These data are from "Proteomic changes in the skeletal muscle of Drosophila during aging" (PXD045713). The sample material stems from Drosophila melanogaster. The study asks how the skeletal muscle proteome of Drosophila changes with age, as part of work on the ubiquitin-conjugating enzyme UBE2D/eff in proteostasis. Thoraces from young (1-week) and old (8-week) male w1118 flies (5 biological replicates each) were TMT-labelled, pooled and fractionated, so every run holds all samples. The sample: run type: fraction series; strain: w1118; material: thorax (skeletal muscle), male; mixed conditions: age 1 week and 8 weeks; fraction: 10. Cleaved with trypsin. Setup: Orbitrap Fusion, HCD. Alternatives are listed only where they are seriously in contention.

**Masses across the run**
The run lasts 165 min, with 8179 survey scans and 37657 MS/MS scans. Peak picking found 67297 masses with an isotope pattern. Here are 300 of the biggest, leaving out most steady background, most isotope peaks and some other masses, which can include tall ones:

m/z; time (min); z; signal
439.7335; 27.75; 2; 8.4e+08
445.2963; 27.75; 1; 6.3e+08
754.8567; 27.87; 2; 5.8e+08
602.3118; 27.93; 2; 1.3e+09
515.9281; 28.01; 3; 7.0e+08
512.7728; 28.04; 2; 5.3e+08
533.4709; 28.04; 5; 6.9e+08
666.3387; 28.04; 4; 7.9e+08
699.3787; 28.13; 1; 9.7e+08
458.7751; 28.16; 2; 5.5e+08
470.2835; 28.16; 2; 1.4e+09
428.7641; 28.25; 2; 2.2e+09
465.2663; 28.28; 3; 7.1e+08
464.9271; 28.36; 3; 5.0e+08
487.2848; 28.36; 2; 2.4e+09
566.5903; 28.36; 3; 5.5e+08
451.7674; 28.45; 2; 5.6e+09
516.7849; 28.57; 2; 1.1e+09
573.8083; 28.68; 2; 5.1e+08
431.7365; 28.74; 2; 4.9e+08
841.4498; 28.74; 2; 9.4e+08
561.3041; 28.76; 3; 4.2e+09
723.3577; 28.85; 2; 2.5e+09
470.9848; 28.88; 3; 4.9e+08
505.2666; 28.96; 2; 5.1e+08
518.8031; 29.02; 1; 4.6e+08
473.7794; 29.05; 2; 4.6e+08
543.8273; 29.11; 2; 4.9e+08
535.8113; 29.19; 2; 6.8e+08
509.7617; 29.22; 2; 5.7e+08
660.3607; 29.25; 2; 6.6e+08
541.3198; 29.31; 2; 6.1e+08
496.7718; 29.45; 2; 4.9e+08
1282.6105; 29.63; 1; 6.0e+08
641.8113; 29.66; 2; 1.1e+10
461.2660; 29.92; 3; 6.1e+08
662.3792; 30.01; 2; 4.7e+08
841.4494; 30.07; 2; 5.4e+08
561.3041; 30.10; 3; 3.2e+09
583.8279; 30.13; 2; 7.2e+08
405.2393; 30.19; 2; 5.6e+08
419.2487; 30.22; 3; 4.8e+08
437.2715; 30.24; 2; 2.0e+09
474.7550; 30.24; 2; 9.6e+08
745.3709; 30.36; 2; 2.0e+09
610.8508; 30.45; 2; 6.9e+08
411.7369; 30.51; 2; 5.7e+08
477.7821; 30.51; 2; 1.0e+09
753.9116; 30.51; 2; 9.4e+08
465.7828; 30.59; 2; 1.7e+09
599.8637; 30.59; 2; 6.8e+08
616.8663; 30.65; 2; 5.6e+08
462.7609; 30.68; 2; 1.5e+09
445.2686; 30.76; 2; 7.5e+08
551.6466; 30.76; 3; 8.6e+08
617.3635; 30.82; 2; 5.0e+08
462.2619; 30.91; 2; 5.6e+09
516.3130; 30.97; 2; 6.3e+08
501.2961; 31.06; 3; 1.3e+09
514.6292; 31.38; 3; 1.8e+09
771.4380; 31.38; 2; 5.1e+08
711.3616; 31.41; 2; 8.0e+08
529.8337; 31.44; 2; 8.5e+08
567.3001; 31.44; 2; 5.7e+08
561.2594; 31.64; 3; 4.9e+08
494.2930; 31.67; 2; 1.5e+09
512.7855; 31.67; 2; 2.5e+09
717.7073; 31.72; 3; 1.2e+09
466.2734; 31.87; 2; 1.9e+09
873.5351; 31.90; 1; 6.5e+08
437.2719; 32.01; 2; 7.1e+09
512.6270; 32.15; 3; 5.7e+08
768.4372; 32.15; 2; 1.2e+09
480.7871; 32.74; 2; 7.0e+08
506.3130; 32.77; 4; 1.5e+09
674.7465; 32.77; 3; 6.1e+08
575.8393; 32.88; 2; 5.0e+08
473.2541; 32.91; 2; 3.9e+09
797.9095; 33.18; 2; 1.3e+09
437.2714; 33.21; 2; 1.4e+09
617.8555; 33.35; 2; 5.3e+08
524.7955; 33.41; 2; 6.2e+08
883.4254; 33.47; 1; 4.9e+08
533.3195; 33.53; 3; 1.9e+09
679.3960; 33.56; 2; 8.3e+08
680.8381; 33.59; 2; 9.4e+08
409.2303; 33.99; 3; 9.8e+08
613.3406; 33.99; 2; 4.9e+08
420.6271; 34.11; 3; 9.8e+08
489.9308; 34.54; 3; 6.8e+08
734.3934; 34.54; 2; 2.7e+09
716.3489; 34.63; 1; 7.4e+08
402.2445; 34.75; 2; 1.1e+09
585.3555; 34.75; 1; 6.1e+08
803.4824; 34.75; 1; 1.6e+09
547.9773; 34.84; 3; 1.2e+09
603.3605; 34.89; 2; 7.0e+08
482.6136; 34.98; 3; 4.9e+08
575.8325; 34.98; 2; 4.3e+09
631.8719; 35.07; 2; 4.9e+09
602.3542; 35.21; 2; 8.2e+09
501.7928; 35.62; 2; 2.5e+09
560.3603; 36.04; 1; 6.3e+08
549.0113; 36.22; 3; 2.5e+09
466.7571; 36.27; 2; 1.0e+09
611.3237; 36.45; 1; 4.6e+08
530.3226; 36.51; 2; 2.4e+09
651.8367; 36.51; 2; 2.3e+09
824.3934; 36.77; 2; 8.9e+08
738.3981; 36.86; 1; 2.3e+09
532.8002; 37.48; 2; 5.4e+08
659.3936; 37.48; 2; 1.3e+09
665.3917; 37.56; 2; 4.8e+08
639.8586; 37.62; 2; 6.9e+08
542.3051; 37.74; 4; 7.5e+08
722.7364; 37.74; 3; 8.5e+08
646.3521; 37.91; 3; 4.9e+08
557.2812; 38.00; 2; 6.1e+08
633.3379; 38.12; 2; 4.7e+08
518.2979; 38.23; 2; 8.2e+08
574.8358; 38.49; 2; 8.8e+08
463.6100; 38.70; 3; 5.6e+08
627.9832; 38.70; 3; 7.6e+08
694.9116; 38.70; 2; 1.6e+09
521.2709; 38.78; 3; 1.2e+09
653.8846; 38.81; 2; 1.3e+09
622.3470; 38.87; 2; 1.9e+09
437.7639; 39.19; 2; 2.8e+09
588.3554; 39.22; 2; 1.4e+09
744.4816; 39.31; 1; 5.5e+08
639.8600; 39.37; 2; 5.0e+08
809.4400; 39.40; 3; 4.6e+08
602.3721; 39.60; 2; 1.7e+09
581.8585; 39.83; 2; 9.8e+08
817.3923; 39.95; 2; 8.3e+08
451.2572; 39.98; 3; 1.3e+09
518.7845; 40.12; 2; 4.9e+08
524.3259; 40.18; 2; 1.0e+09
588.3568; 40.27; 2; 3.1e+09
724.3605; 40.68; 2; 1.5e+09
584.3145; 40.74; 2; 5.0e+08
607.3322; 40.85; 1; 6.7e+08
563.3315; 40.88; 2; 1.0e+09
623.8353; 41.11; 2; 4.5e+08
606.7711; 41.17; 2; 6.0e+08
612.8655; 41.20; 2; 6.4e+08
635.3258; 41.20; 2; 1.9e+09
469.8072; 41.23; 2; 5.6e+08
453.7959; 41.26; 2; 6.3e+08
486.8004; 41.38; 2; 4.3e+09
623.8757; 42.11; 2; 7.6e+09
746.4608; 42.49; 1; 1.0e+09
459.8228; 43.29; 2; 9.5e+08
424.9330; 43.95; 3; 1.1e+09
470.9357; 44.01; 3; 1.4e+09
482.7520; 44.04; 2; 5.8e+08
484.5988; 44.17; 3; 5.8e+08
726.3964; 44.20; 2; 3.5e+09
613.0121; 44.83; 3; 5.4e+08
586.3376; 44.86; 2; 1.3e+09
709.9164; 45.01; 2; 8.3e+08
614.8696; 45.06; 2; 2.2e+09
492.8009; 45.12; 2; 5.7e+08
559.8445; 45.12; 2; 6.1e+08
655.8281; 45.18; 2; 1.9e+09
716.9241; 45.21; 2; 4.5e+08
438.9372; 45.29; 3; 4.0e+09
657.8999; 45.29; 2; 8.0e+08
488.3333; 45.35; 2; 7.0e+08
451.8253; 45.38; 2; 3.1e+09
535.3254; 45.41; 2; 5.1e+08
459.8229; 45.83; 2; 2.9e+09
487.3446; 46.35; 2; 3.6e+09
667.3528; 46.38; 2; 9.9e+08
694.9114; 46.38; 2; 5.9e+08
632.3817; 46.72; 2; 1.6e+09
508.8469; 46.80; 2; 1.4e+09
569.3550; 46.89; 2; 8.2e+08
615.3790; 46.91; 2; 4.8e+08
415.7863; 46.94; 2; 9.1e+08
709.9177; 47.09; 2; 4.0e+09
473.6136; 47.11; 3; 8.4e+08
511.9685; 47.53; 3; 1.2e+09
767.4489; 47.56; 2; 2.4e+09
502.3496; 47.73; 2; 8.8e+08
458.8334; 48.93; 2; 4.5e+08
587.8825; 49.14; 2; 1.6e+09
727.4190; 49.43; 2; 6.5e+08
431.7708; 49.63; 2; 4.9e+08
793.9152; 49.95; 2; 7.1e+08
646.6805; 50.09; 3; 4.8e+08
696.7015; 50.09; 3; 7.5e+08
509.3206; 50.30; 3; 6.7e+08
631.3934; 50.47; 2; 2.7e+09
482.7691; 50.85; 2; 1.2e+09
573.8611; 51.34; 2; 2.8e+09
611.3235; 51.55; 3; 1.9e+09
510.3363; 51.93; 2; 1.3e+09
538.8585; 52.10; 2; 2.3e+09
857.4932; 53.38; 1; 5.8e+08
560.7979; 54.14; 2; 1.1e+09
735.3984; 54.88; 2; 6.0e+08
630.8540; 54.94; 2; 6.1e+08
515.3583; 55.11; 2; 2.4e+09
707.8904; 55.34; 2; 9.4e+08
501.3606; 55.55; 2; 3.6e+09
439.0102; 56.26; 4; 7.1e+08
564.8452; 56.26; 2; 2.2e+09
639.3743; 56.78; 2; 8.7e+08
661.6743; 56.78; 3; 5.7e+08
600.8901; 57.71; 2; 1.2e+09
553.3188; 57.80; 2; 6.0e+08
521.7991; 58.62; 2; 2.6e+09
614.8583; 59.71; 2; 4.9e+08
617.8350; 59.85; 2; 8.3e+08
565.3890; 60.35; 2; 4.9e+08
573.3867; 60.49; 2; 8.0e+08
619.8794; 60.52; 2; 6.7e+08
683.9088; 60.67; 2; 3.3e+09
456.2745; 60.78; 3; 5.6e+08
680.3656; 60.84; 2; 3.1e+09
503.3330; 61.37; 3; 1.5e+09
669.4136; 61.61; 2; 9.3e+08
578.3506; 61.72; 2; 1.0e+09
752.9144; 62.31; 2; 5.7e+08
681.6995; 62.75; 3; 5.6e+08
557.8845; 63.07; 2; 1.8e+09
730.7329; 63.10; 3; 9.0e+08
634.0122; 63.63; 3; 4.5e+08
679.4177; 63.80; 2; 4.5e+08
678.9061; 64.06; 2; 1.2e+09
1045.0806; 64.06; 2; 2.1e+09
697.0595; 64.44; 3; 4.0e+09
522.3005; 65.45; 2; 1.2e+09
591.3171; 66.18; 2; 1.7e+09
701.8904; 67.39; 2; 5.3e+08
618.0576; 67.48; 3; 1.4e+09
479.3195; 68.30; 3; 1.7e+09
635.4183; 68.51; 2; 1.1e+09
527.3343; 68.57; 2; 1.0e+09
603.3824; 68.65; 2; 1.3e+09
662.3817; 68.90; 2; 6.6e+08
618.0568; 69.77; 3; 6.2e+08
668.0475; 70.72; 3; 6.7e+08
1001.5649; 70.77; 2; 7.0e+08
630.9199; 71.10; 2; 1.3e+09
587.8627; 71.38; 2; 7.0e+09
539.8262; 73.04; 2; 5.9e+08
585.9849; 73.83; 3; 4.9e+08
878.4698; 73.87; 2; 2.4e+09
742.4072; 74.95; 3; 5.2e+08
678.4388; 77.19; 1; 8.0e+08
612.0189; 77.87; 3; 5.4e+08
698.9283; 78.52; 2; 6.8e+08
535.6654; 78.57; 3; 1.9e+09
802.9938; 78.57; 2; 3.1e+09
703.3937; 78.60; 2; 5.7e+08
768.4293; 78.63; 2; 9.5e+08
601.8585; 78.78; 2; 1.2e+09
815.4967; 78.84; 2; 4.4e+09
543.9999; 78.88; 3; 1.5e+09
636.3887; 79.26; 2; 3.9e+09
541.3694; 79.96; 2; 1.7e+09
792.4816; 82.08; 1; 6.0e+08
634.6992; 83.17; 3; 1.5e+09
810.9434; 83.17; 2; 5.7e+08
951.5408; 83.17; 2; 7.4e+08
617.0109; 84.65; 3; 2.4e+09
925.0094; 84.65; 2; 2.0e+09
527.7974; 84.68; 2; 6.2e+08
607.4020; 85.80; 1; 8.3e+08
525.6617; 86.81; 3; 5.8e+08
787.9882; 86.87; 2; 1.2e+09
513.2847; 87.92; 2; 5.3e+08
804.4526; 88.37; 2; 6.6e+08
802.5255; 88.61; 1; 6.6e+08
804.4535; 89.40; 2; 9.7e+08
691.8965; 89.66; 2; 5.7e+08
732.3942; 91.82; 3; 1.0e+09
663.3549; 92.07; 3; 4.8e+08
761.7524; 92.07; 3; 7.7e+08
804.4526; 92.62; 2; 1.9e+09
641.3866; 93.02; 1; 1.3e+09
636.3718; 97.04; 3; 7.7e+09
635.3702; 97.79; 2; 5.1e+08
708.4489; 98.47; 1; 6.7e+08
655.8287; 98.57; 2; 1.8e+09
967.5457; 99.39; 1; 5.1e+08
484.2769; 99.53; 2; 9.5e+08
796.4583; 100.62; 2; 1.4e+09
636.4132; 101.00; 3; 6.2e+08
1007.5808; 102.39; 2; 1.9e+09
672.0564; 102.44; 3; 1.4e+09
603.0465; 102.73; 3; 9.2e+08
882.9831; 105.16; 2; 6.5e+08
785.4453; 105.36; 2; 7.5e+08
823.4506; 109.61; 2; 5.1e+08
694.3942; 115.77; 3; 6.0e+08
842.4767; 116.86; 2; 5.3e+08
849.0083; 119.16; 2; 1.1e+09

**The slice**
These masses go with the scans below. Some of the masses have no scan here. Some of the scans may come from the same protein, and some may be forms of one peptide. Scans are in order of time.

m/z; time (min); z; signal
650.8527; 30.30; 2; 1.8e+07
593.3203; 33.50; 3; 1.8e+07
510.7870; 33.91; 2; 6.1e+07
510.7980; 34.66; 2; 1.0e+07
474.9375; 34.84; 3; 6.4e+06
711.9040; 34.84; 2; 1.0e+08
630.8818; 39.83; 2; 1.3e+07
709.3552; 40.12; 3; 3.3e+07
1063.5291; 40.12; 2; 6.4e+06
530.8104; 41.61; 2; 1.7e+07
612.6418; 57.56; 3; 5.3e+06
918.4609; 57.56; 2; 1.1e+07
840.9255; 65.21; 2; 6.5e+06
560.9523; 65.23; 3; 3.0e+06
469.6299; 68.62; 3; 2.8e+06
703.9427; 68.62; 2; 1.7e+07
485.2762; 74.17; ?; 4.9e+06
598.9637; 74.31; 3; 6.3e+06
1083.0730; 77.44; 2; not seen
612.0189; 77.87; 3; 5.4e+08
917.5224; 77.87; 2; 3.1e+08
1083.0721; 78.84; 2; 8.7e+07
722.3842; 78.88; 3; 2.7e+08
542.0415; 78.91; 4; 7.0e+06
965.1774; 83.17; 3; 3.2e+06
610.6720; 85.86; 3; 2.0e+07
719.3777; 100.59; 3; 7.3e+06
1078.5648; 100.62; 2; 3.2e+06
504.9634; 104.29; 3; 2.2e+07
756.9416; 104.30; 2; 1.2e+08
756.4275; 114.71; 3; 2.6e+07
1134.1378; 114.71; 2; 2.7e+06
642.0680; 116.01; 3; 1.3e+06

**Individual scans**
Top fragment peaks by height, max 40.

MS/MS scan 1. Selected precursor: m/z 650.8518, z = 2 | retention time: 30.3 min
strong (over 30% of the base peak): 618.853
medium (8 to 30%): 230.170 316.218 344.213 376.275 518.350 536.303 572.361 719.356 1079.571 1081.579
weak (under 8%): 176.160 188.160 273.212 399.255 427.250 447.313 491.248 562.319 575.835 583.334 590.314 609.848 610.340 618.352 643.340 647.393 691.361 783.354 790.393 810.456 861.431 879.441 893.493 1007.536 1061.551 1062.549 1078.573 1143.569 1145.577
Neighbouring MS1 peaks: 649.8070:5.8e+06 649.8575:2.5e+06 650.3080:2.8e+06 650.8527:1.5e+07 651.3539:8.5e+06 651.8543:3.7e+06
Peak annotations:
precursor-64^2	618.85
intact tag	230.17
b1	344.21
a1	316.22
y3	518.35
y1	376.28
b4-64	719.36
y2	447.31
b5-64	790.39
y5	810.46
y6-64	893.49
y4	647.39
b2-64	427.25
b6-64	861.43
b3-64	590.31
b2	491.25
b4	783.35
First choice: [TMT6plex]-NM[Oxidation]YEAAK[TMT6plex]
Confidence: secure, 99%
Next best: none

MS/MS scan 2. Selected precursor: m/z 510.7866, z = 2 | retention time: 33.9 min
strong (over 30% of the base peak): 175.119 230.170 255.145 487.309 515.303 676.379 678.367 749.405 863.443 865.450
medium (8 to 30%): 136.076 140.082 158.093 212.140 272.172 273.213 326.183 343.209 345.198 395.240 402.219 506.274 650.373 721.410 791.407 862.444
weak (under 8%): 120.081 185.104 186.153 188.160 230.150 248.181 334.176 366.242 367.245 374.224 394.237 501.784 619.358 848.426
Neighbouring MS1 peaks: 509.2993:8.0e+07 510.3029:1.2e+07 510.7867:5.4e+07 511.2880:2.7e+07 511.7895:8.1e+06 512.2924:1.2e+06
Peak annotations:
b4	678.37
y2-17	255.15
y6	676.38
b3	515.30
b5	749.41
a3	487.31
y1	175.12
intact tag	230.17
b2	402.22
b1	345.20
imm. Y	136.08
y2	272.17
a4	650.37
a5	721.41
y3-17	326.18
y4	506.27
y1-17	158.09
y3	343.21
precursor-18^2	501.78
internal-GIY	334.18
y5	619.36
a2	374.22
First choice: [TMT6plex]-DGIYAPR
Confidence: secure, 99%
Next best: none

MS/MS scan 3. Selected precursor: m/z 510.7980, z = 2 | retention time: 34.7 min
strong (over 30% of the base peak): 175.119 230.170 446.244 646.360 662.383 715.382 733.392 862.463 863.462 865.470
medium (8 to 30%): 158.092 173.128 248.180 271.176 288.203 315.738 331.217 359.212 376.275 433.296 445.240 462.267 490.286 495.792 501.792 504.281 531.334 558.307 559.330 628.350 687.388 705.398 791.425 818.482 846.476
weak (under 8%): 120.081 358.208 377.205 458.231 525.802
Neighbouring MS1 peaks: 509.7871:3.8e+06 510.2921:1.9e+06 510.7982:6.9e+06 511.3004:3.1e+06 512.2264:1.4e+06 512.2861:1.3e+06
Peak annotations:
y1	175.12
intact tag	230.17
b5	733.39
b4	646.36
b5-18	715.38
y6	662.38
b2	446.24
b3	559.33
b1	359.21
y1-17	158.09
precursor-18^2	501.79
b4-18	628.35
a5	705.40
a1	331.22
y2-17	271.18
a3	531.33
a6	818.48
y2	288.20
b6	846.48
y4	462.27
y4-17	445.24
y3-17	358.21
First choice: [TMT6plex]-ESISSLR
Confidence: secure, 99%
Next best: none

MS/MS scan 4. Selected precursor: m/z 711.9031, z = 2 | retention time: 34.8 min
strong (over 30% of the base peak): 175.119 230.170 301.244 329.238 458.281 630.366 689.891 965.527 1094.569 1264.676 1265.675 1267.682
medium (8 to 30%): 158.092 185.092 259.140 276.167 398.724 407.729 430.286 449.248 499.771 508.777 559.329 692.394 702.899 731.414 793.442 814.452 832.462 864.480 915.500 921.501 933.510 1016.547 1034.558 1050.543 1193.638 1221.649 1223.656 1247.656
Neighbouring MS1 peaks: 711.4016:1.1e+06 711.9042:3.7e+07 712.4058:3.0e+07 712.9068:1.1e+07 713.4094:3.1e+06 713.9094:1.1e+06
Peak annotations:
intact tag	230.17
y1	175.12
y10	1094.57
a1	301.24
b1	329.24
b2	458.28
y9	965.53
b4	630.37
b5	731.41
y2-17	259.14
b8-18	1016.55
b3	559.33
precursor-18^2	702.90
b6	832.46
y8	864.48
b7-18	915.50
b8	1034.56
b6-18	814.45
b7	933.51
y7	793.44
a2	430.29
y2	276.17
y1-17	158.09
y6	692.39
First choice: [TMT6plex]-VETATTTTITR
Confidence: secure, 99%
Next best: none

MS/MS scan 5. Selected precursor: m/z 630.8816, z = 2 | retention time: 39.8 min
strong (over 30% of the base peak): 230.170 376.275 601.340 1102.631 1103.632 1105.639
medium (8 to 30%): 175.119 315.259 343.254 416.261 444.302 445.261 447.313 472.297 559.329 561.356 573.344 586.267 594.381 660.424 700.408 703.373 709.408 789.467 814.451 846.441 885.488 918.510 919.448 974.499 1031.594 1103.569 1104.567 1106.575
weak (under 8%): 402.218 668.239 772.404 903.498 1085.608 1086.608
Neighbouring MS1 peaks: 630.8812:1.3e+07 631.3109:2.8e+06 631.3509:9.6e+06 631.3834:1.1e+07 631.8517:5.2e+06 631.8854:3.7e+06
Peak annotations:
intact tag	230.17
y1	376.28
b3	601.34
b1	343.25
a1	315.26
y2	447.31
y6	918.51
y3	561.36
b2	472.30
b5	814.45
b4	700.41
y4	660.42
y5	789.47
b6	885.49
a3	573.34
a2	444.30
First choice: [TMT6plex]-IEEVNAK[TMT6plex]
Confidence: secure, 99%
Next best: none

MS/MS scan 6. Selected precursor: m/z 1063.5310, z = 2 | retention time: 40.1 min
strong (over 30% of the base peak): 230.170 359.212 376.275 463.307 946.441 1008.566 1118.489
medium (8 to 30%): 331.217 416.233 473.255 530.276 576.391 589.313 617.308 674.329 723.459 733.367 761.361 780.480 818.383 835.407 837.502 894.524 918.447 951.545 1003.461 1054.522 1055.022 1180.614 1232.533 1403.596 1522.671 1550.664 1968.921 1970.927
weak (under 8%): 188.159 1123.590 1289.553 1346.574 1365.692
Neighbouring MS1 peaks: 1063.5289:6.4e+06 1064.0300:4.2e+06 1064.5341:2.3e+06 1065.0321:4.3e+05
Peak annotations:
intact tag	230.17
y9	1008.57
b11	1118.49
y2	463.31
y1	376.28
b1	359.21
b9	946.44
y3	576.39
y11	1180.61
a1	331.22
b7	761.36
precursor-17^2	1055.02
b5	617.31
b6	674.33
b4	530.28
y8	951.55
b2	416.23
a7	733.37
b3	473.26
y7	894.52
b8	818.38
b17	1550.66
y6	837.50
a5	589.31
a9	918.45
y5	780.48
precursor-18^2	1054.52
a17	1522.67
y4	723.46
b16	1403.60
b10	1003.46
b13	1232.53
b15	1346.57
b14	1289.55
y10	1123.59
y13	1365.69
First choice: [TMT6plex]-EGGGSGSGQGDGGGGGFISK[TMT6plex]
Confidence: secure, 99%
Next best: none

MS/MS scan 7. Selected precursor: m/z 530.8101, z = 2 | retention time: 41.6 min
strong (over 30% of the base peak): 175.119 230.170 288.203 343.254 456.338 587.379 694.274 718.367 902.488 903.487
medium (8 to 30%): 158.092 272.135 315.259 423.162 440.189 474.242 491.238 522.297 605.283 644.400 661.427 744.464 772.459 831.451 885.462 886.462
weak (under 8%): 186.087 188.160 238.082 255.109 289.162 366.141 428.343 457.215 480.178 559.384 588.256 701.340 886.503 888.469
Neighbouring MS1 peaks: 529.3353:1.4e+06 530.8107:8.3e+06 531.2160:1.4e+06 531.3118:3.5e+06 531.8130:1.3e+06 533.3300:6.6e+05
Peak annotations:
intact tag	230.17
b2	456.34
y6	718.37
b1	343.25
y1	175.12
b3	587.38
a1	315.26
b4	644.40
y5	605.28
y2-17	272.14
b5	772.46
y4	474.24
y1-17	158.09
a5	744.46
precursor-17^2	522.30
y6-17	701.34
y4-17	457.22
y5-17	588.26
internal-GQ	186.09
a3	559.38
b6	886.50
a2	428.34
y2	289.16
First choice: [TMT6plex]-ILMGQNR
Confidence: secure, 99%
Next best: none

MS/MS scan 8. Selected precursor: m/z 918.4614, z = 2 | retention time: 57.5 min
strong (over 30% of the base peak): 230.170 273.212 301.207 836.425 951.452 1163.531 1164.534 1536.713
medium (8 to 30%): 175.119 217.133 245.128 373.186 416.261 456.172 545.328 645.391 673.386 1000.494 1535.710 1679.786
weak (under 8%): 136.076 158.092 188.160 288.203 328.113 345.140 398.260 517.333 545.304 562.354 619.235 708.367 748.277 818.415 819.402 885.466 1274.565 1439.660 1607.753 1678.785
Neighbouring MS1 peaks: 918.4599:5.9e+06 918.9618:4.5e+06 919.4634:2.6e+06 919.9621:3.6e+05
Peak annotations:
intact tag	230.17
b1	301.21
a1	273.21
y6	836.43
y9 13C	1164.53
y12 13C	1536.71
y9	1163.53
y7	951.45
b4	673.39
y1	175.12
y12	1535.71
y3	416.26
internal-PF-28	217.13
internal-PF	245.13
b3	545.33
internal-PFQ	373.19
a4	645.39
internal-QPDD	456.17
b7	1000.49
internal-PDD	328.11
a3	517.33
y6-18	818.42
b2	398.26
y5	708.37
b6	885.47
y2	288.20
y6-17	819.40
internal-PDDQYE	748.28
y1-17	158.09
imm. Y	136.08
internal-PDDQY	619.24
y4	545.30
First choice: [TMT6plex]-APFQPDDQYEQLR
Confidence: secure, 99%
Next best: none

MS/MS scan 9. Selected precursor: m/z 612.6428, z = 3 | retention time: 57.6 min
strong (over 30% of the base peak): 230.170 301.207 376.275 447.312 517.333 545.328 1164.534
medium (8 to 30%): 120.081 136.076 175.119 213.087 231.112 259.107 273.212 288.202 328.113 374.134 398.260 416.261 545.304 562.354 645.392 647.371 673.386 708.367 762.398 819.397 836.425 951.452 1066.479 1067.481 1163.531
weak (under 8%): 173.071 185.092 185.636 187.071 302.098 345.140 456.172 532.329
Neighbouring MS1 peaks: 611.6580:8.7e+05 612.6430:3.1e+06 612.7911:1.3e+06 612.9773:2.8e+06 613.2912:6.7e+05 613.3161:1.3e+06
Same neutral mass as scan 8, in a different charge state and at about the same time. The peaks in common include that scan's y1, y2, y3, y4, y5, y6, y7 and y9.
Peak annotations:
b1	301.21
b3	545.33
intact tag	230.17
y9 13C	1164.53
a3	517.33
b4	673.39
y9	1163.53
y5	708.37
b2	398.26
y1	175.12
y4	545.30
y7	951.45
y6	836.43
a4	645.39
a1	273.21
y8 13C	1067.48
y8	1066.48
y3	416.26
y6-17	819.40
internal-PDD	328.11
internal-PD	213.09
imm. F	120.08
imm. Y	136.08
y2	288.20
internal-QPDD	456.17
internal-PD-28	185.09
First choice: [TMT6plex]-APFQPDDQYEQLR
Confidence: secure, 99%
Next best: none

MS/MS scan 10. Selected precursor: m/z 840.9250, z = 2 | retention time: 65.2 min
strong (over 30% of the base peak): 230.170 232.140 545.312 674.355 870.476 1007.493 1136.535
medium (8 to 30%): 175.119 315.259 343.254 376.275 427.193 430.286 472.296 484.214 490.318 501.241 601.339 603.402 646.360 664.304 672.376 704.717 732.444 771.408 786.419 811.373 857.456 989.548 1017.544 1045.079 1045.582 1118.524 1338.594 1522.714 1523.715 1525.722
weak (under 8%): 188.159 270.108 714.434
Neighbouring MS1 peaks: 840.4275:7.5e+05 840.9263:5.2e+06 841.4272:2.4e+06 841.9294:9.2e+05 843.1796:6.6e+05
Peak annotations:
intact tag	230.17
y2	232.14
b3	545.31
y9	1007.49
b4	674.36
y10	1136.54
b6	870.48
b1	343.25
a1	315.26
b7	1017.54
y12	1338.59
y5-17	484.21
a4	646.36
y5	501.24
b5	771.41
a7	989.55
y1	175.12
y6	664.30
y7	811.37
b2	430.29
y10-18	1118.52
y4-17	427.19
internal-GPD	270.11
First choice: [TMT6plex]-LSDEPVFYGPDGR
Confidence: secure, 99%
Next best: none

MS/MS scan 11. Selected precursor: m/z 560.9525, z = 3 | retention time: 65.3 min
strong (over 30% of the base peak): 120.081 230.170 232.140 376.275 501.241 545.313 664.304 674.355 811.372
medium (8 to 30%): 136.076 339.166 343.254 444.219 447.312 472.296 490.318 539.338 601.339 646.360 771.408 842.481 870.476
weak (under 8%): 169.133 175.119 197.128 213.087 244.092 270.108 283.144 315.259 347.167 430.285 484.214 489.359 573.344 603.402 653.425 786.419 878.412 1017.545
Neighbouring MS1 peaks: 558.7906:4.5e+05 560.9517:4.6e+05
The same neutral mass as scan 10, at another charge and at about the same time. Recurring here: scan 10's b5, b6, b7, y1, y2, y5, y6 and y7.
Peak annotations:
b4	674.36
b3	545.31
intact tag	230.17
y2	232.14
y5	501.24
imm. F	120.08
y6	664.30
y7	811.37
b6	870.48
imm. Y	136.08
a6	842.48
a4	646.36
b1	343.25
b5	771.41
y4	444.22
y5-17	484.21
internal-PV	197.13
y1	175.12
a1	315.26
internal-PV-28	169.13
internal-PD	213.09
b7	1017.55
internal-GPD	270.11
y3	347.17
b2	430.29
First choice: [TMT6plex]-LSDEPVFYGPDGR
Confidence: secure, 99%
Next best: none

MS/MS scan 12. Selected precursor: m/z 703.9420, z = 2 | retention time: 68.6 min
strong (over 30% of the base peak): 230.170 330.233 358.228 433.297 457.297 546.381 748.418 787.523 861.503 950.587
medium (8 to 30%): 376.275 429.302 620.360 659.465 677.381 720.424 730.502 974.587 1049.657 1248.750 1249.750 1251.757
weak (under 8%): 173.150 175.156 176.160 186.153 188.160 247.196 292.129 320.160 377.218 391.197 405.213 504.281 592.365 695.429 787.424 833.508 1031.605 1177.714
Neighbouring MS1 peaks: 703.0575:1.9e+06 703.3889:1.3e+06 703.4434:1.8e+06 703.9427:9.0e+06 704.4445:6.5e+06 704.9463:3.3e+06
Peak annotations:
b1	358.23
intact tag	230.17
y2	433.30
b2	457.30
b5	748.42
b6	861.50
y7	950.59
y6	787.52
y3	546.38
y4^2	330.23
b3	620.36
b4	677.38
y1	376.28
y4	659.47
y8	1049.66
b7	974.59
a2	429.30
y5	730.50
a5	720.42
precursor-17^2	695.43
a3	592.37
a6	833.51
internal-YGA	292.13
internal-YGAL	405.21
b8	1031.61
internal-VYGA	391.20
internal-VYG	320.16
First choice: [TMT6plex]-QVYGALIGK[TMT6plex]
Confidence: secure, 99%
Next best: none

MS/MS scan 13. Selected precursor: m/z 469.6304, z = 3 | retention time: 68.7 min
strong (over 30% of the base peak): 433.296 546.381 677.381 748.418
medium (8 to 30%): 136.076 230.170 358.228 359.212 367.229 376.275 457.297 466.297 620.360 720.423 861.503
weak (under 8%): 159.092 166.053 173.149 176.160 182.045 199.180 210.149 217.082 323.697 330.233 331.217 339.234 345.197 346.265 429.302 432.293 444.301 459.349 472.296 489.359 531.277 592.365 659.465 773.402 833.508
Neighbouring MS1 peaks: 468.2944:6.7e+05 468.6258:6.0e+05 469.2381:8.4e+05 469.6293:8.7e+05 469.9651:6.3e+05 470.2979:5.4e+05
The same neutral mass as scan 12, in a different charge state and at about the same time. Recurring here: that scan's b4, b5, b6, y1, y2, y3, y4 and y4^2.
Peak annotations:
y2	433.30
b4	677.38
b5	748.42
y3	546.38
b2	457.30
intact tag	230.17
b1	358.23
a5	720.42
y1	376.28
b3	620.36
imm. Y	136.08
b6	861.50
a2	429.30
y4^2	330.23
y4	659.47
a6	833.51
a3	592.37
First choice: [TMT6plex]-QVYGALIGK[TMT6plex]
Confidence: secure, 99%
Next best: none

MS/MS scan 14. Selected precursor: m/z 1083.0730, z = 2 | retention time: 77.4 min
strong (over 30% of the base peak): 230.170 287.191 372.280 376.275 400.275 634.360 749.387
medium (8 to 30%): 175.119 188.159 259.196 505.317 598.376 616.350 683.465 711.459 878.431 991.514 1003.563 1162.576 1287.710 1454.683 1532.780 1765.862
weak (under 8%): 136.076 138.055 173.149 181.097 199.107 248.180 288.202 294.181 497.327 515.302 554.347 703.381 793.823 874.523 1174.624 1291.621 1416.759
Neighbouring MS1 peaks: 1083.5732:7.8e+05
Peak annotations:
y3	634.36
a2	372.28
b2	400.28
intact tag	230.17
b1	287.19
y4	749.39
y1	376.28
b4	598.38
b5	711.46
y2	505.32
a5	683.47
y8	1162.58
y5	878.43
y10	1454.68
a1	259.20
b7	1003.56
y13	1765.86
b10	1287.71
y6	991.51
y3-18	616.35
b9	1174.62
internal-PT	199.11
imm. Y	136.08
b6	874.52
y9	1291.62
internal-PT-18	181.10
b11	1416.76
b3	497.33
First choice: [TMT6plex]-GIPTIYEGNLEDEEK[TMT6plex]
Confidence: secure, 99%
Next best: none

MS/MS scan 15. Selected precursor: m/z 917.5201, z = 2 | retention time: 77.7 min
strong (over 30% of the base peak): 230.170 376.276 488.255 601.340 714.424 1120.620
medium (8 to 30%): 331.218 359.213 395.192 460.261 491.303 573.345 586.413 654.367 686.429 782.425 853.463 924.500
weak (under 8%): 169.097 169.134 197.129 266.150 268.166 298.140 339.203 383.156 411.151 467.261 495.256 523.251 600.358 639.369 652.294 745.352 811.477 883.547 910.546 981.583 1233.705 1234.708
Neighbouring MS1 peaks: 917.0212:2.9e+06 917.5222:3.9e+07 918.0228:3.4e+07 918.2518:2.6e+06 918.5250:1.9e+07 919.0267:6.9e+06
Peak annotations:
b2	488.26
b3	601.34
y1	376.28
b4	714.42
intact tag	230.17
y8	1120.62
a3	573.35
b1	359.21
y3	654.37
a2	460.26
y6	924.50
y2	491.30
y5	853.46
a4	686.43
y4	782.43
a1	331.22
internal-PVA	268.17
b6	910.55
y9 13C	1234.71
y9	1233.71
internal-PV-28	169.13
internal-PV	197.13
internal-PVAA	339.20
b7	981.58
internal-PVAAQ	467.26
b5	811.48
First choice: [TMT6plex]-EEIIPVAAQYDK[TMT6plex]
Confidence: secure, 99%
Next best: none

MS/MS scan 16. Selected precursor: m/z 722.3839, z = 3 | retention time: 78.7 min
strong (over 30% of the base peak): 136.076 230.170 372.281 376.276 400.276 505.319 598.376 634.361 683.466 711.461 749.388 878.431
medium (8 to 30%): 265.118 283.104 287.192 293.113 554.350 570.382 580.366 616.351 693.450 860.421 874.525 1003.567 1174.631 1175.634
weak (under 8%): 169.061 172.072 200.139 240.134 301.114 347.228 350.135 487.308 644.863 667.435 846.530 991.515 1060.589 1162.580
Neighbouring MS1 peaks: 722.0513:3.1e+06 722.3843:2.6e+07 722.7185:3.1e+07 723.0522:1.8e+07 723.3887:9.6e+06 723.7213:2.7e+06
The same neutral mass as scan 14, at another charge. Recurring here: scan 14's b9, y1, y2, y3, y4, y5, y6 and y8.
Peak annotations:
b5	711.46
b2	400.28
b4	598.38
imm. Y	136.08
y4	749.39
y1	376.28
y5	878.43
y2	505.32
intact tag	230.17
y3	634.36
a5	683.47
a2	372.28
b4-18	580.37
b6	874.53
b1	287.19
internal-YE	293.11
y3-18	616.35
y5-18	860.42
b5-18	693.45
internal-YE-28	265.12
b9 13C	1175.63
b7	1003.57
a4	570.38
b9	1174.63
internal-EGN-18	283.10
internal-GN	172.07
b8	1060.59
y6	991.52
internal-YEG	350.14
y2-18	487.31
a6	846.53
internal-EGN	301.11
y8	1162.58
First choice: [TMT6plex]-GIPTIYEGNLEDEEK[TMT6plex]
Confidence: secure, 99%
Next best: none

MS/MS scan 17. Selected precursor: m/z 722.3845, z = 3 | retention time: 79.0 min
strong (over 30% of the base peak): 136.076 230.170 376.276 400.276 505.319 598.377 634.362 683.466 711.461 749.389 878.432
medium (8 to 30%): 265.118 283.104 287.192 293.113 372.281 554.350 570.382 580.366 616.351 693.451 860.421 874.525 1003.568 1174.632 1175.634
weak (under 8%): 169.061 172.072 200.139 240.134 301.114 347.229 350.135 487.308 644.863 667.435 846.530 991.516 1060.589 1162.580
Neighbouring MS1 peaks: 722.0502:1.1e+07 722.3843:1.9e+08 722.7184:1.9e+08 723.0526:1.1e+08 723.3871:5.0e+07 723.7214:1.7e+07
Same neutral mass as scan 14, at another charge, but 2 min later. Recurring here: that scan's b9, y1, y2, y3, y4, y5, y6 and y8.
Peak annotations:
b5	711.46
b2	400.28
b4	598.38
imm. Y	136.08
y4	749.39
y1	376.28
y5	878.43
y2	505.32
y3	634.36
a5	683.47
intact tag	230.17
b4-18	580.37
a2	372.28
b6	874.53
internal-YE	293.11
b1	287.19
y3-18	616.35
y5-18	860.42
b5-18	693.45
internal-YE-28	265.12
b7	1003.57
b9 13C	1175.63
b9	1174.63
a4	570.38
internal-EGN-18	283.10
b8	1060.59
internal-GN	172.07
y6	991.52
internal-YEG	350.14
y2-18	487.31
a6	846.53
y8	1162.58
internal-EGN	301.11
First choice: [TMT6plex]-GIPTIYEGNLEDEEK[TMT6plex]
Confidence: secure, 99%
Next best: none

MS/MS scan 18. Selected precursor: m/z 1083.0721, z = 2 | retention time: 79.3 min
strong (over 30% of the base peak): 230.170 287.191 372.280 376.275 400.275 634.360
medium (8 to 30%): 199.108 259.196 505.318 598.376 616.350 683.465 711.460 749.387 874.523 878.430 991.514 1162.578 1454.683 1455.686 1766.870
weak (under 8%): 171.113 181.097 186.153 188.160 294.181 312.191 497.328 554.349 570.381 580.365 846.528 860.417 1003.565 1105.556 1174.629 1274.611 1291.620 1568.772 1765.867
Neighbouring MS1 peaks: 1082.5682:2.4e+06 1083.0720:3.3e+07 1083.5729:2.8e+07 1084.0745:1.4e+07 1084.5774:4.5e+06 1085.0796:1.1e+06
Same neutral mass as scan 16, at another charge. Recurring here: scan 16's b9, y1, y2, y3, y4, y5, y6 and y8.
Peak annotations:
b1	287.19
a2	372.28
b2	400.28
intact tag	230.17
y3	634.36
y1	376.28
b4	598.38
y2	505.32
y8	1162.58
y4	749.39
a1	259.20
b5	711.46
a5	683.47
y5	878.43
y10 13C	1455.69
y13 13C	1766.87
y10	1454.68
b6	874.52
y6	991.51
internal-PT	199.11
y3-18	616.35
y9	1291.62
internal-IPT-18	294.18
internal-PT-18	181.10
b7	1003.57
a4	570.38
y13	1765.87
internal-IPT	312.19
b9	1174.63
b4-18	580.37
y7	1105.56
b3	497.33
y5-18	860.42
internal-PT-28	171.11
a6	846.53
First choice: [TMT6plex]-GIPTIYEGNLEDEEK[TMT6plex]
Confidence: secure, 99%
Next best: none

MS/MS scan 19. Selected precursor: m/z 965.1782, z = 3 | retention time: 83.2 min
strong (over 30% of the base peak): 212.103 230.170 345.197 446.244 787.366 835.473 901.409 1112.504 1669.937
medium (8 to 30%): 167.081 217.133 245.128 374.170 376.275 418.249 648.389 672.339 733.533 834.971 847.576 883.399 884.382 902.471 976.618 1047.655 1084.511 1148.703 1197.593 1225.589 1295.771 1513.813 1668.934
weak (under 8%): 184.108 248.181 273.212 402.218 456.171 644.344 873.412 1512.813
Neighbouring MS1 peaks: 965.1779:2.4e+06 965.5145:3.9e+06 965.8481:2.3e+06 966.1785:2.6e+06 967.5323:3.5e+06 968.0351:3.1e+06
Peak annotations:
b6	901.41
b5	787.37
intact tag	230.17
b2	446.24
internal-NP	212.10
b8	1112.50
y10^2 13C	835.47
y10 13C	1669.94
b1	345.20
y1	376.28
b4	672.34
y10	1668.93
y10^2	834.97
y5	1047.66
y3	847.58
b6-17	884.38
a2	418.25
y6	1148.70
internal-PFE	374.17
b9	1225.59
internal-PF-28	217.13
y7	1295.77
y4	976.62
internal-PF	245.13
y2	733.53
a8	1084.51
a9	1197.59
y7^2	648.39
b6-18	883.40
internal-NP-28	184.11
internal-PEDN	456.17
a6	873.41
a4	644.34
First choice: [TMT6plex]-DTPEDNPNIPFEFTAENK[TMT6plex]K[TMT6plex]
Confidence: secure, 99%
Next best: none

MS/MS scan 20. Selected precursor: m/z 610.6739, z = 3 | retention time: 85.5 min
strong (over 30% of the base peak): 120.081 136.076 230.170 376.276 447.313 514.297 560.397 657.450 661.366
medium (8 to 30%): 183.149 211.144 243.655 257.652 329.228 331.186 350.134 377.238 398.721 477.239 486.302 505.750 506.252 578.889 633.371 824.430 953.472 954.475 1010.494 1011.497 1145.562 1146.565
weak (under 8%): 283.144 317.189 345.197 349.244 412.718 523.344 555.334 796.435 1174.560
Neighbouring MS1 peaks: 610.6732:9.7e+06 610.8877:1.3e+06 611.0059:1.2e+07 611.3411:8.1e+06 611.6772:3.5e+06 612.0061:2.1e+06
Peak annotations:
b2	514.30
y2	447.31
y4	657.45
imm. Y	136.08
y3	560.40
b3	661.37
y1	376.28
imm. F	120.08
intact tag	230.17
internal-PL-28	183.15
b1	377.24
b3^2	331.19
b6^2 13C	506.25
b6^2	505.75
b6 13C	1011.50
b6	1010.49
a3	633.37
a2	486.30
b2^2	257.65
internal-YEG	350.13
y4^2	329.23
b5^2	477.24
internal-PL	211.14
b4	824.43
b5 13C	954.48
b5	953.47
b4^2	412.72
a1	349.24
a4	796.44
First choice: [TMT6plex]-FHFYEGYPLAK[TMT6plex]
Confidence: secure, 99%
Next best: none

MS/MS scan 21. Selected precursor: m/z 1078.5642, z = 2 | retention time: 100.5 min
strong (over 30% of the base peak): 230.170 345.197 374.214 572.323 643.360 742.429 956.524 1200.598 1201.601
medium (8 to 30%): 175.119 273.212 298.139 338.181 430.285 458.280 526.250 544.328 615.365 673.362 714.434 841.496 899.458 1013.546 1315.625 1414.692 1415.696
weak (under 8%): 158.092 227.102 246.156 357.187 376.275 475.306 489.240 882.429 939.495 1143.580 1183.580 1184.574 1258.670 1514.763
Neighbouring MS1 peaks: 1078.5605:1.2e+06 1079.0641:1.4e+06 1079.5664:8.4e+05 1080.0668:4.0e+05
Peak annotations:
y11 13C	1201.60
y11	1200.60
b4	643.36
y3	374.21
b1	345.20
b3	572.32
b5	742.43
b7	956.52
intact tag	230.17
a4	615.37
y1	175.12
b2	458.28
y6	673.36
b6	841.50
a5	714.43
a2	430.29
y8	899.46
internal-PEA	298.14
y13 13C	1415.70
b8	1013.55
y12	1315.63
a3	544.33
y13	1414.69
internal-PEALD	526.25
y10	1143.58
y3-17	357.19
y4	489.24
internal-PE	227.10
y11-17 13C	1184.57
y11-17	1183.58
y1-17	158.09
y2	246.16
y8-17	882.43
b7-17	939.50
First choice: [TMT6plex]-DLNAVVDGPFPEALDQAR
Confidence: secure, 99%
Next best: none

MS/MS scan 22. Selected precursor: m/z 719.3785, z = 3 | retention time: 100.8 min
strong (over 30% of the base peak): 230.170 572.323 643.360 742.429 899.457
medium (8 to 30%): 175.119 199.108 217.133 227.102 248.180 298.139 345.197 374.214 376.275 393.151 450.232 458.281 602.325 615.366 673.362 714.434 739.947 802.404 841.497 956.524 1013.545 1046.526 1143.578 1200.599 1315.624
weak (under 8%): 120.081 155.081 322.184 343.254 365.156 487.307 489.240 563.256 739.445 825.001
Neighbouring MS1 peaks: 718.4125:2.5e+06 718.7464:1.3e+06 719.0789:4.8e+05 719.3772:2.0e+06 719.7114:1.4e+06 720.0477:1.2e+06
The same neutral mass as scan 21, at another charge and at about the same time. Shared peaks include scan 21's y1, y3, y4, y6, y8, y10, y11 and y12.
Peak annotations:
b4	643.36
y8	899.46
b5	742.43
b3	572.32
intact tag	230.17
y3	374.21
y6	673.36
b8	1013.55
a4	615.37
b7	956.52
y7	802.40
b2	458.28
a5	714.43
y11	1200.60
y10	1143.58
b6	841.50
y1	175.12
internal-PEA	298.14
b1	345.20
internal-PE	227.10
y9	1046.53
y8^2	450.23
y5	602.33
internal-PE-28	199.11
y12	1315.62
y4	489.24
internal-GP	155.08
imm. F	120.08
First choice: [TMT6plex]-DLNAVVDGPFPEALDQAR
Confidence: secure, 99%
Next best: none

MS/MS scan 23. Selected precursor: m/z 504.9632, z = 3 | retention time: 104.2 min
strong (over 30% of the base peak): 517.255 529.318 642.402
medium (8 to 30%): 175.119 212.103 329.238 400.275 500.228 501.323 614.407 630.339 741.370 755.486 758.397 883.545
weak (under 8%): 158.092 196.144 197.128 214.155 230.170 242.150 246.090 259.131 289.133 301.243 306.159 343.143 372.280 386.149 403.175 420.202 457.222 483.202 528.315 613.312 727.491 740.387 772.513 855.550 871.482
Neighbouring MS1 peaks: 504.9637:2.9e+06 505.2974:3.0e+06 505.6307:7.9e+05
Peak annotations:
b3	529.32
b4	642.40
y4	517.26
y6	758.40
y5	630.34
b5	755.49
y4-17	500.23
b2	400.28
a4	614.41
a3	501.32
internal-PN	212.10
y6-17	741.37
b6	883.55
b1	329.24
y1	175.12
y3	420.20
y4^2	259.13
y3-17	403.18
internal-LQ	242.15
intact tag	230.17
a1	301.24
internal-PNM	343.14
y2	306.16
y7	871.48
y2-17	289.13
internal-LQ-28	214.16
y5-17	613.31
a5	727.49
y1-17	158.09
a6	855.55
internal-NM	246.09
a2	372.28
First choice: [TMT6plex]-VAEILQLPNMR
Confidence: secure, 99%
Next best: none

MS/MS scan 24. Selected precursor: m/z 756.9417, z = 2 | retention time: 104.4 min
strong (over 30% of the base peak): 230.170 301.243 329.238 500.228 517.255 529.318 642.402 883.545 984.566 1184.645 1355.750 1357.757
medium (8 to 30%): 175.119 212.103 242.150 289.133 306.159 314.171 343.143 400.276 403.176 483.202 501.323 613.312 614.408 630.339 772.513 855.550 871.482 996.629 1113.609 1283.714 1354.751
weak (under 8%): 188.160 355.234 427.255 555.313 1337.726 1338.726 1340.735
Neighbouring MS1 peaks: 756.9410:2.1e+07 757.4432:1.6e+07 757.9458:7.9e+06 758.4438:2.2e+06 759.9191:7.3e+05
Same neutral mass as scan 23, in a different charge state and at about the same time. Shared peaks include scan 23's b3, b4, b6, y1, y2, y4, y5 and y7.
Peak annotations:
intact tag	230.17
b3	529.32
b4	642.40
b6	883.55
y10	1184.65
b1	329.24
y4-17	500.23
a1	301.24
y4	517.26
y8	984.57
y1	175.12
y7	871.48
b2	400.28
b7	996.63
internal-PN	212.10
y9	1113.61
y5	630.34
a3	501.32
y3-17	403.18
internal-PNM	343.14
a6	855.55
y5-17	613.31
a4	614.41
internal-AEI	314.17
y2-17	289.13
internal-LQ	242.15
y2	306.16
internal-AEIL	427.26
internal-ILQ	355.23
First choice: [TMT6plex]-VAEILQLPNMR
Confidence: secure, 99%
Next best: none

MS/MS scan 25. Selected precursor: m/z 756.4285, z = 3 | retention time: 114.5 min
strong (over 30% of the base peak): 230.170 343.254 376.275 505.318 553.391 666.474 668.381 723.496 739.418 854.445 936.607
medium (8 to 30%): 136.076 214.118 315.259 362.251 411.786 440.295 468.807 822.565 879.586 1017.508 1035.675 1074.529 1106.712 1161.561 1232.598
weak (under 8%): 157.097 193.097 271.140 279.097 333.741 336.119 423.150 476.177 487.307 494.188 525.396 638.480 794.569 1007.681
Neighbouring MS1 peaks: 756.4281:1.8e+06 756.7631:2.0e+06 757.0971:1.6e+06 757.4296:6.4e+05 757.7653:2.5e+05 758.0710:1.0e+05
Peak annotations:
b5	723.50
b8	936.61
y2	505.32
y3	668.38
y1	376.28
y4	739.42
b3	553.39
b1	343.25
y5	854.45
b4	666.47
intact tag	230.17
b6	822.57
y7	1074.53
y8	1161.56
imm. Y	136.08
b7	879.59
y6	1017.51
y9	1232.60
b9	1035.68
a1	315.26
internal-GVG	214.12
b10	1106.71
a6	794.57
internal-GYD	336.12
internal-YD	279.10
a3	525.40
a9	1007.68
y2-18	487.31
internal-SGYD	423.15
internal-GVGG	271.14
a4	638.48
internal-GV	157.10
First choice: [TMT6plex]-IPIIGVGGVASGYDAYEK[TMT6plex]
Confidence: secure, 99%
Next best: none

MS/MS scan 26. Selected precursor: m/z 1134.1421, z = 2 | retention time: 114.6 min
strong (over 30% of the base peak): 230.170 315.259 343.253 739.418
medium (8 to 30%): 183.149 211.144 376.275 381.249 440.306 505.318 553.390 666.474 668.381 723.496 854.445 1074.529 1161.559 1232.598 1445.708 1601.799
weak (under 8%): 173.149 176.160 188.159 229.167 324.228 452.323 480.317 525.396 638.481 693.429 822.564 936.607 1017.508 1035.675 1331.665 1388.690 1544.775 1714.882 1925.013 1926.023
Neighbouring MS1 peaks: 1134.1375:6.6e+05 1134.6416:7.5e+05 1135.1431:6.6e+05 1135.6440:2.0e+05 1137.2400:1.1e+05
The same neutral mass as scan 25, at another charge and at about the same time. The peaks in common include that scan's y2, y3, y4, y5, y6, y7, y8 and y9.
Peak annotations:
intact tag	230.17
b1	343.25
a1	315.26
y4	739.42
y1	376.28
b3	553.39
internal-PI-28	183.15
y12	1445.71
y2	505.32
y9	1232.60
y3	668.38
internal-PI	211.14
y8	1161.56
b5	723.50
b4	666.47
y5	854.45
y14	1601.80
internal-PIIG	381.25
y7	1074.53
b2	440.31
a3	525.40
y17 13C	1926.02
y17	1925.01
y6	1017.51
y11	1388.69
b6	822.56
a4	638.48
internal-PIIGV	480.32
b8	936.61
internal-PII	324.23
y15	1714.88
y13	1544.78
b9	1035.68
y10	1331.67
First choice: [TMT6plex]-IPIIGVGGVASGYDAYEK[TMT6plex]
Confidence: secure, 99%
Next best: none

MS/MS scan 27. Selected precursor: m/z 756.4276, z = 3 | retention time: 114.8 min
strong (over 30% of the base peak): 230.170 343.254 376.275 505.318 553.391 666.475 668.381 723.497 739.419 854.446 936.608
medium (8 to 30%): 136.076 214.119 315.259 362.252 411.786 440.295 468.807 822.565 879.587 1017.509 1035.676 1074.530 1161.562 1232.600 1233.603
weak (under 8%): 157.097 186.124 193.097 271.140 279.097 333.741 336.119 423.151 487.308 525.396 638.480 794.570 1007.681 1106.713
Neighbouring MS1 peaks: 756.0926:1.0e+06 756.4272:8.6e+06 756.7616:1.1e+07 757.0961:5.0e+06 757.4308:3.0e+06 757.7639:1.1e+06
The same precursor as scan 25 and at about the same time. The peaks in common include that scan's y2, y3, y4, y5, y6, y7, y8 and y9.
Peak annotations:
b5	723.50
b8	936.61
y2	505.32
y1	376.28
y3	668.38
b1	343.25
b3	553.39
y4	739.42
b4	666.48
intact tag	230.17
y5	854.45
imm. Y	136.08
b6	822.57
y7	1074.53
y8	1161.56
b7	879.59
a1	315.26
y6	1017.51
y9 13C	1233.60
b9	1035.68
internal-GVG	214.12
y9	1232.60
a3	525.40
internal-YD	279.10
internal-GYD	336.12
b10	1106.71
a6	794.57
internal-GV	157.10
y2-18	487.31
internal-SGYD	423.15
a4	638.48
a9	1007.68
internal-GVGG	271.14
First choice: [TMT6plex]-IPIIGVGGVASGYDAYEK[TMT6plex]
Confidence: secure, 99%
Next best: none

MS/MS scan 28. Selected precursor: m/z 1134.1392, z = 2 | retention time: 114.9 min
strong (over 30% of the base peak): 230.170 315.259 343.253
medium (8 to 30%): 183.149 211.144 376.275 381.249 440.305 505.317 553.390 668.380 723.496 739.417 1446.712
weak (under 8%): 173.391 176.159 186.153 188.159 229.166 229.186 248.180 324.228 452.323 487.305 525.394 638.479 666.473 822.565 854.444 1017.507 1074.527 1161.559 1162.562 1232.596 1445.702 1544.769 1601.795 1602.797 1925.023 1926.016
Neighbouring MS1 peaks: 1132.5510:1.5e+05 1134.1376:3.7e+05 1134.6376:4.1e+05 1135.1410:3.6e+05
The same neutral mass as scan 25, at another charge and at about the same time. Shared peaks include that scan's y2, y3, y4, y5, y6, y7, y8 and y9.
Peak annotations:
intact tag	230.17
b1	343.25
a1	315.26
y4	739.42
y1	376.28
b3	553.39
y2	505.32
internal-PI-28	183.15
internal-PI	211.14
y3	668.38
y12 13C	1446.71
b5	723.50
internal-PIIG	381.25
b2	440.31
y9	1232.60
y5	854.44
y8 13C	1162.56
a3	525.39
b4	666.47
y7	1074.53
y8	1161.56
y12	1445.70
y17 13C	1926.02
a4	638.48
b6	822.57
internal-PII	324.23
y17	1925.02
y6	1017.51
y14	1601.80
y13	1544.77
y2-18	487.31
First choice: [TMT6plex]-IPIIGVGGVASGYDAYEK[TMT6plex]
Confidence: secure, 99%
Next best: none

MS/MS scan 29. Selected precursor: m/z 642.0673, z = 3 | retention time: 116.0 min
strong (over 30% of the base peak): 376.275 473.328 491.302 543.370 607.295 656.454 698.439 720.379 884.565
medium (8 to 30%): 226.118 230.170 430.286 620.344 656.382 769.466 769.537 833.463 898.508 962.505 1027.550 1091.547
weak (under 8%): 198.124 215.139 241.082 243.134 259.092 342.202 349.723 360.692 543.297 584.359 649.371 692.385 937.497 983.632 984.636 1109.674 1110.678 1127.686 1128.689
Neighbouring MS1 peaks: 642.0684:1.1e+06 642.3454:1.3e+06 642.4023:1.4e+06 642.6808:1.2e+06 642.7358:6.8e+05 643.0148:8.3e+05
Peak annotations:
y2	473.33
y1	376.28
b6	884.57
y4	698.44
b4	656.45
b3	543.37
intact tag	230.17
internal-PQ	226.12
b5	769.54
b2	430.29
internal-PQ-28	198.12
b9-18 13C	1110.68
b7 13C	984.64
b9 13C	1128.69
b7	983.63
b9	1127.69
y4^2	349.72
internal-LLD	342.20
b9-18	1109.67
y3-17	584.36
First choice: [TMT6plex]-SIILLDVSGVPQPK[TMT6plex]
Confidence: secure, 99%
Next best: none
Looks chimeric with: [TMT6plex]-TM[Oxidation]ELIEELTEDK[TMT6plex]/3 at m/z 642.34, with y2 491.30, b3 607.30, y3 620.34, b4 720.38, b5 833.46, b6 962.51, b7 1091.55

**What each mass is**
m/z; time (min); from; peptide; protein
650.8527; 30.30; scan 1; [TMT6plex]-NM[Oxidation]YEAAK[TMT6plex]; Mcad
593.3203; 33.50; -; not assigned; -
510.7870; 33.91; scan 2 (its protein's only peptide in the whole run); [TMT6plex]-DGIYAPR; Reticulocalbin-3 (Q7K1W8) (rests on one peptide)
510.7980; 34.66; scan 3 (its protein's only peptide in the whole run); [TMT6plex]-ESISSLR; RE24176p (Q8IMF4) (rests on one peptide)
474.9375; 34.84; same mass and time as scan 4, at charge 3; [TMT6plex]-VETATTTTITR; RH48101p (Q9VCR9)
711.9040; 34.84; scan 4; [TMT6plex]-VETATTTTITR; RH48101p (Q9VCR9)
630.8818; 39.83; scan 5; [TMT6plex]-IEEVNAK[TMT6plex]; hlk
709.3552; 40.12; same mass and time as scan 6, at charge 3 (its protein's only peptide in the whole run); [TMT6plex]-EGGGSGSGQGDGGGGGFISK[TMT6plex]; l(2)tid (rests on one peptide)
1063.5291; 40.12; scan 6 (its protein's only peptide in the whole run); [TMT6plex]-EGGGSGSGQGDGGGGGFISK[TMT6plex]; l(2)tid (rests on one peptide)
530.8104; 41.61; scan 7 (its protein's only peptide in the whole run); [TMT6plex]-ILMGQNR; yellow-c (rests on one peptide)
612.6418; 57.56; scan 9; [TMT6plex]-APFQPDDQYEQLR; Paip1
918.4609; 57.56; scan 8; [TMT6plex]-APFQPDDQYEQLR; Paip1
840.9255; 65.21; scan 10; [TMT6plex]-LSDEPVFYGPDGR; Paip1
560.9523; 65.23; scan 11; [TMT6plex]-LSDEPVFYGPDGR; Paip1
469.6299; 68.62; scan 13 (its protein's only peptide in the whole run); [TMT6plex]-QVYGALIGK[TMT6plex]; CSN6 (rests on one peptide)
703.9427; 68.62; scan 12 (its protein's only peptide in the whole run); [TMT6plex]-QVYGALIGK[TMT6plex]; CSN6 (rests on one peptide)
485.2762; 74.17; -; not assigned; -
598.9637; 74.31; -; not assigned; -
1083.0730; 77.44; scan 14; [TMT6plex]-GIPTIYEGNLEDEEK[TMT6plex]; hlk
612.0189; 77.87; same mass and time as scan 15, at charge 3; [TMT6plex]-EEIIPVAAQYDK[TMT6plex]; Mcad
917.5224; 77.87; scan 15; [TMT6plex]-EEIIPVAAQYDK[TMT6plex]; Mcad
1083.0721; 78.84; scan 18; [TMT6plex]-GIPTIYEGNLEDEEK[TMT6plex]; hlk
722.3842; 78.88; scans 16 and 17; [TMT6plex]-GIPTIYEGNLEDEEK[TMT6plex]; hlk
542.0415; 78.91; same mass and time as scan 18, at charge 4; [TMT6plex]-GIPTIYEGNLEDEEK[TMT6plex]; hlk
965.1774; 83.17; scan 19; [TMT6plex]-DTPEDNPNIPFEFTAENK[TMT6plex]K[TMT6plex]; ND-24
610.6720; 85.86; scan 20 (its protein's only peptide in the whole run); [TMT6plex]-FHFYEGYPLAK[TMT6plex]; Purine nucleoside phosphorylase (M9PE19) (rests on one peptide)
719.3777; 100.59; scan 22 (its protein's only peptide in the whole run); [TMT6plex]-DLNAVVDGPFPEALDQAR; LD38433p (Q9VBQ5) (rests on one peptide)
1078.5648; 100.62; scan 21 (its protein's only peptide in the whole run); [TMT6plex]-DLNAVVDGPFPEALDQAR; LD38433p (Q9VBQ5) (rests on one peptide)
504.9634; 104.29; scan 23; [TMT6plex]-VAEILQLPNMR; ND-24
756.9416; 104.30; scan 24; [TMT6plex]-VAEILQLPNMR; ND-24
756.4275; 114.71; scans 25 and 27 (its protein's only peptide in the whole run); [TMT6plex]-IPIIGVGGVASGYDAYEK[TMT6plex]; Dhod (rests on one peptide)
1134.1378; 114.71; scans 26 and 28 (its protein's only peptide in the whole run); [TMT6plex]-IPIIGVGGVASGYDAYEK[TMT6plex]; Dhod (rests on one peptide)
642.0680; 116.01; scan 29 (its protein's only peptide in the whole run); [TMT6plex]-SIILLDVSGVPQPK[TMT6plex]; Uncharacterized protein, isoform B (M9MSI4) (rests on one peptide)

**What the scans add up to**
- Scans 1 and 15: 2 peptides of Medium-chain specific acyl-CoA dehydrogenase, mitochondrial (Mcad, Q9VSA3). These scans cover residues 54-65 and 410-416 of its 419 residues.
- Scans 5, 14, 16, 17 and 18: 2 peptides of Hulk, isoform F (hlk, E1JGY6). These scans cover residues 49-55 and 460-474 of its 1786 residues.
- Scans 8, 9, 10 and 11: 2 peptides of SD01637p (Paip1, Q7K581). These scans cover residues 5-17 and 494-506 of its 559 residues.
- Scans 19, 23 and 24: 2 peptides of GH08937p (ND-24, Q7JYN2). These scans cover residues 63-81 and 121-131 of its 269 residues.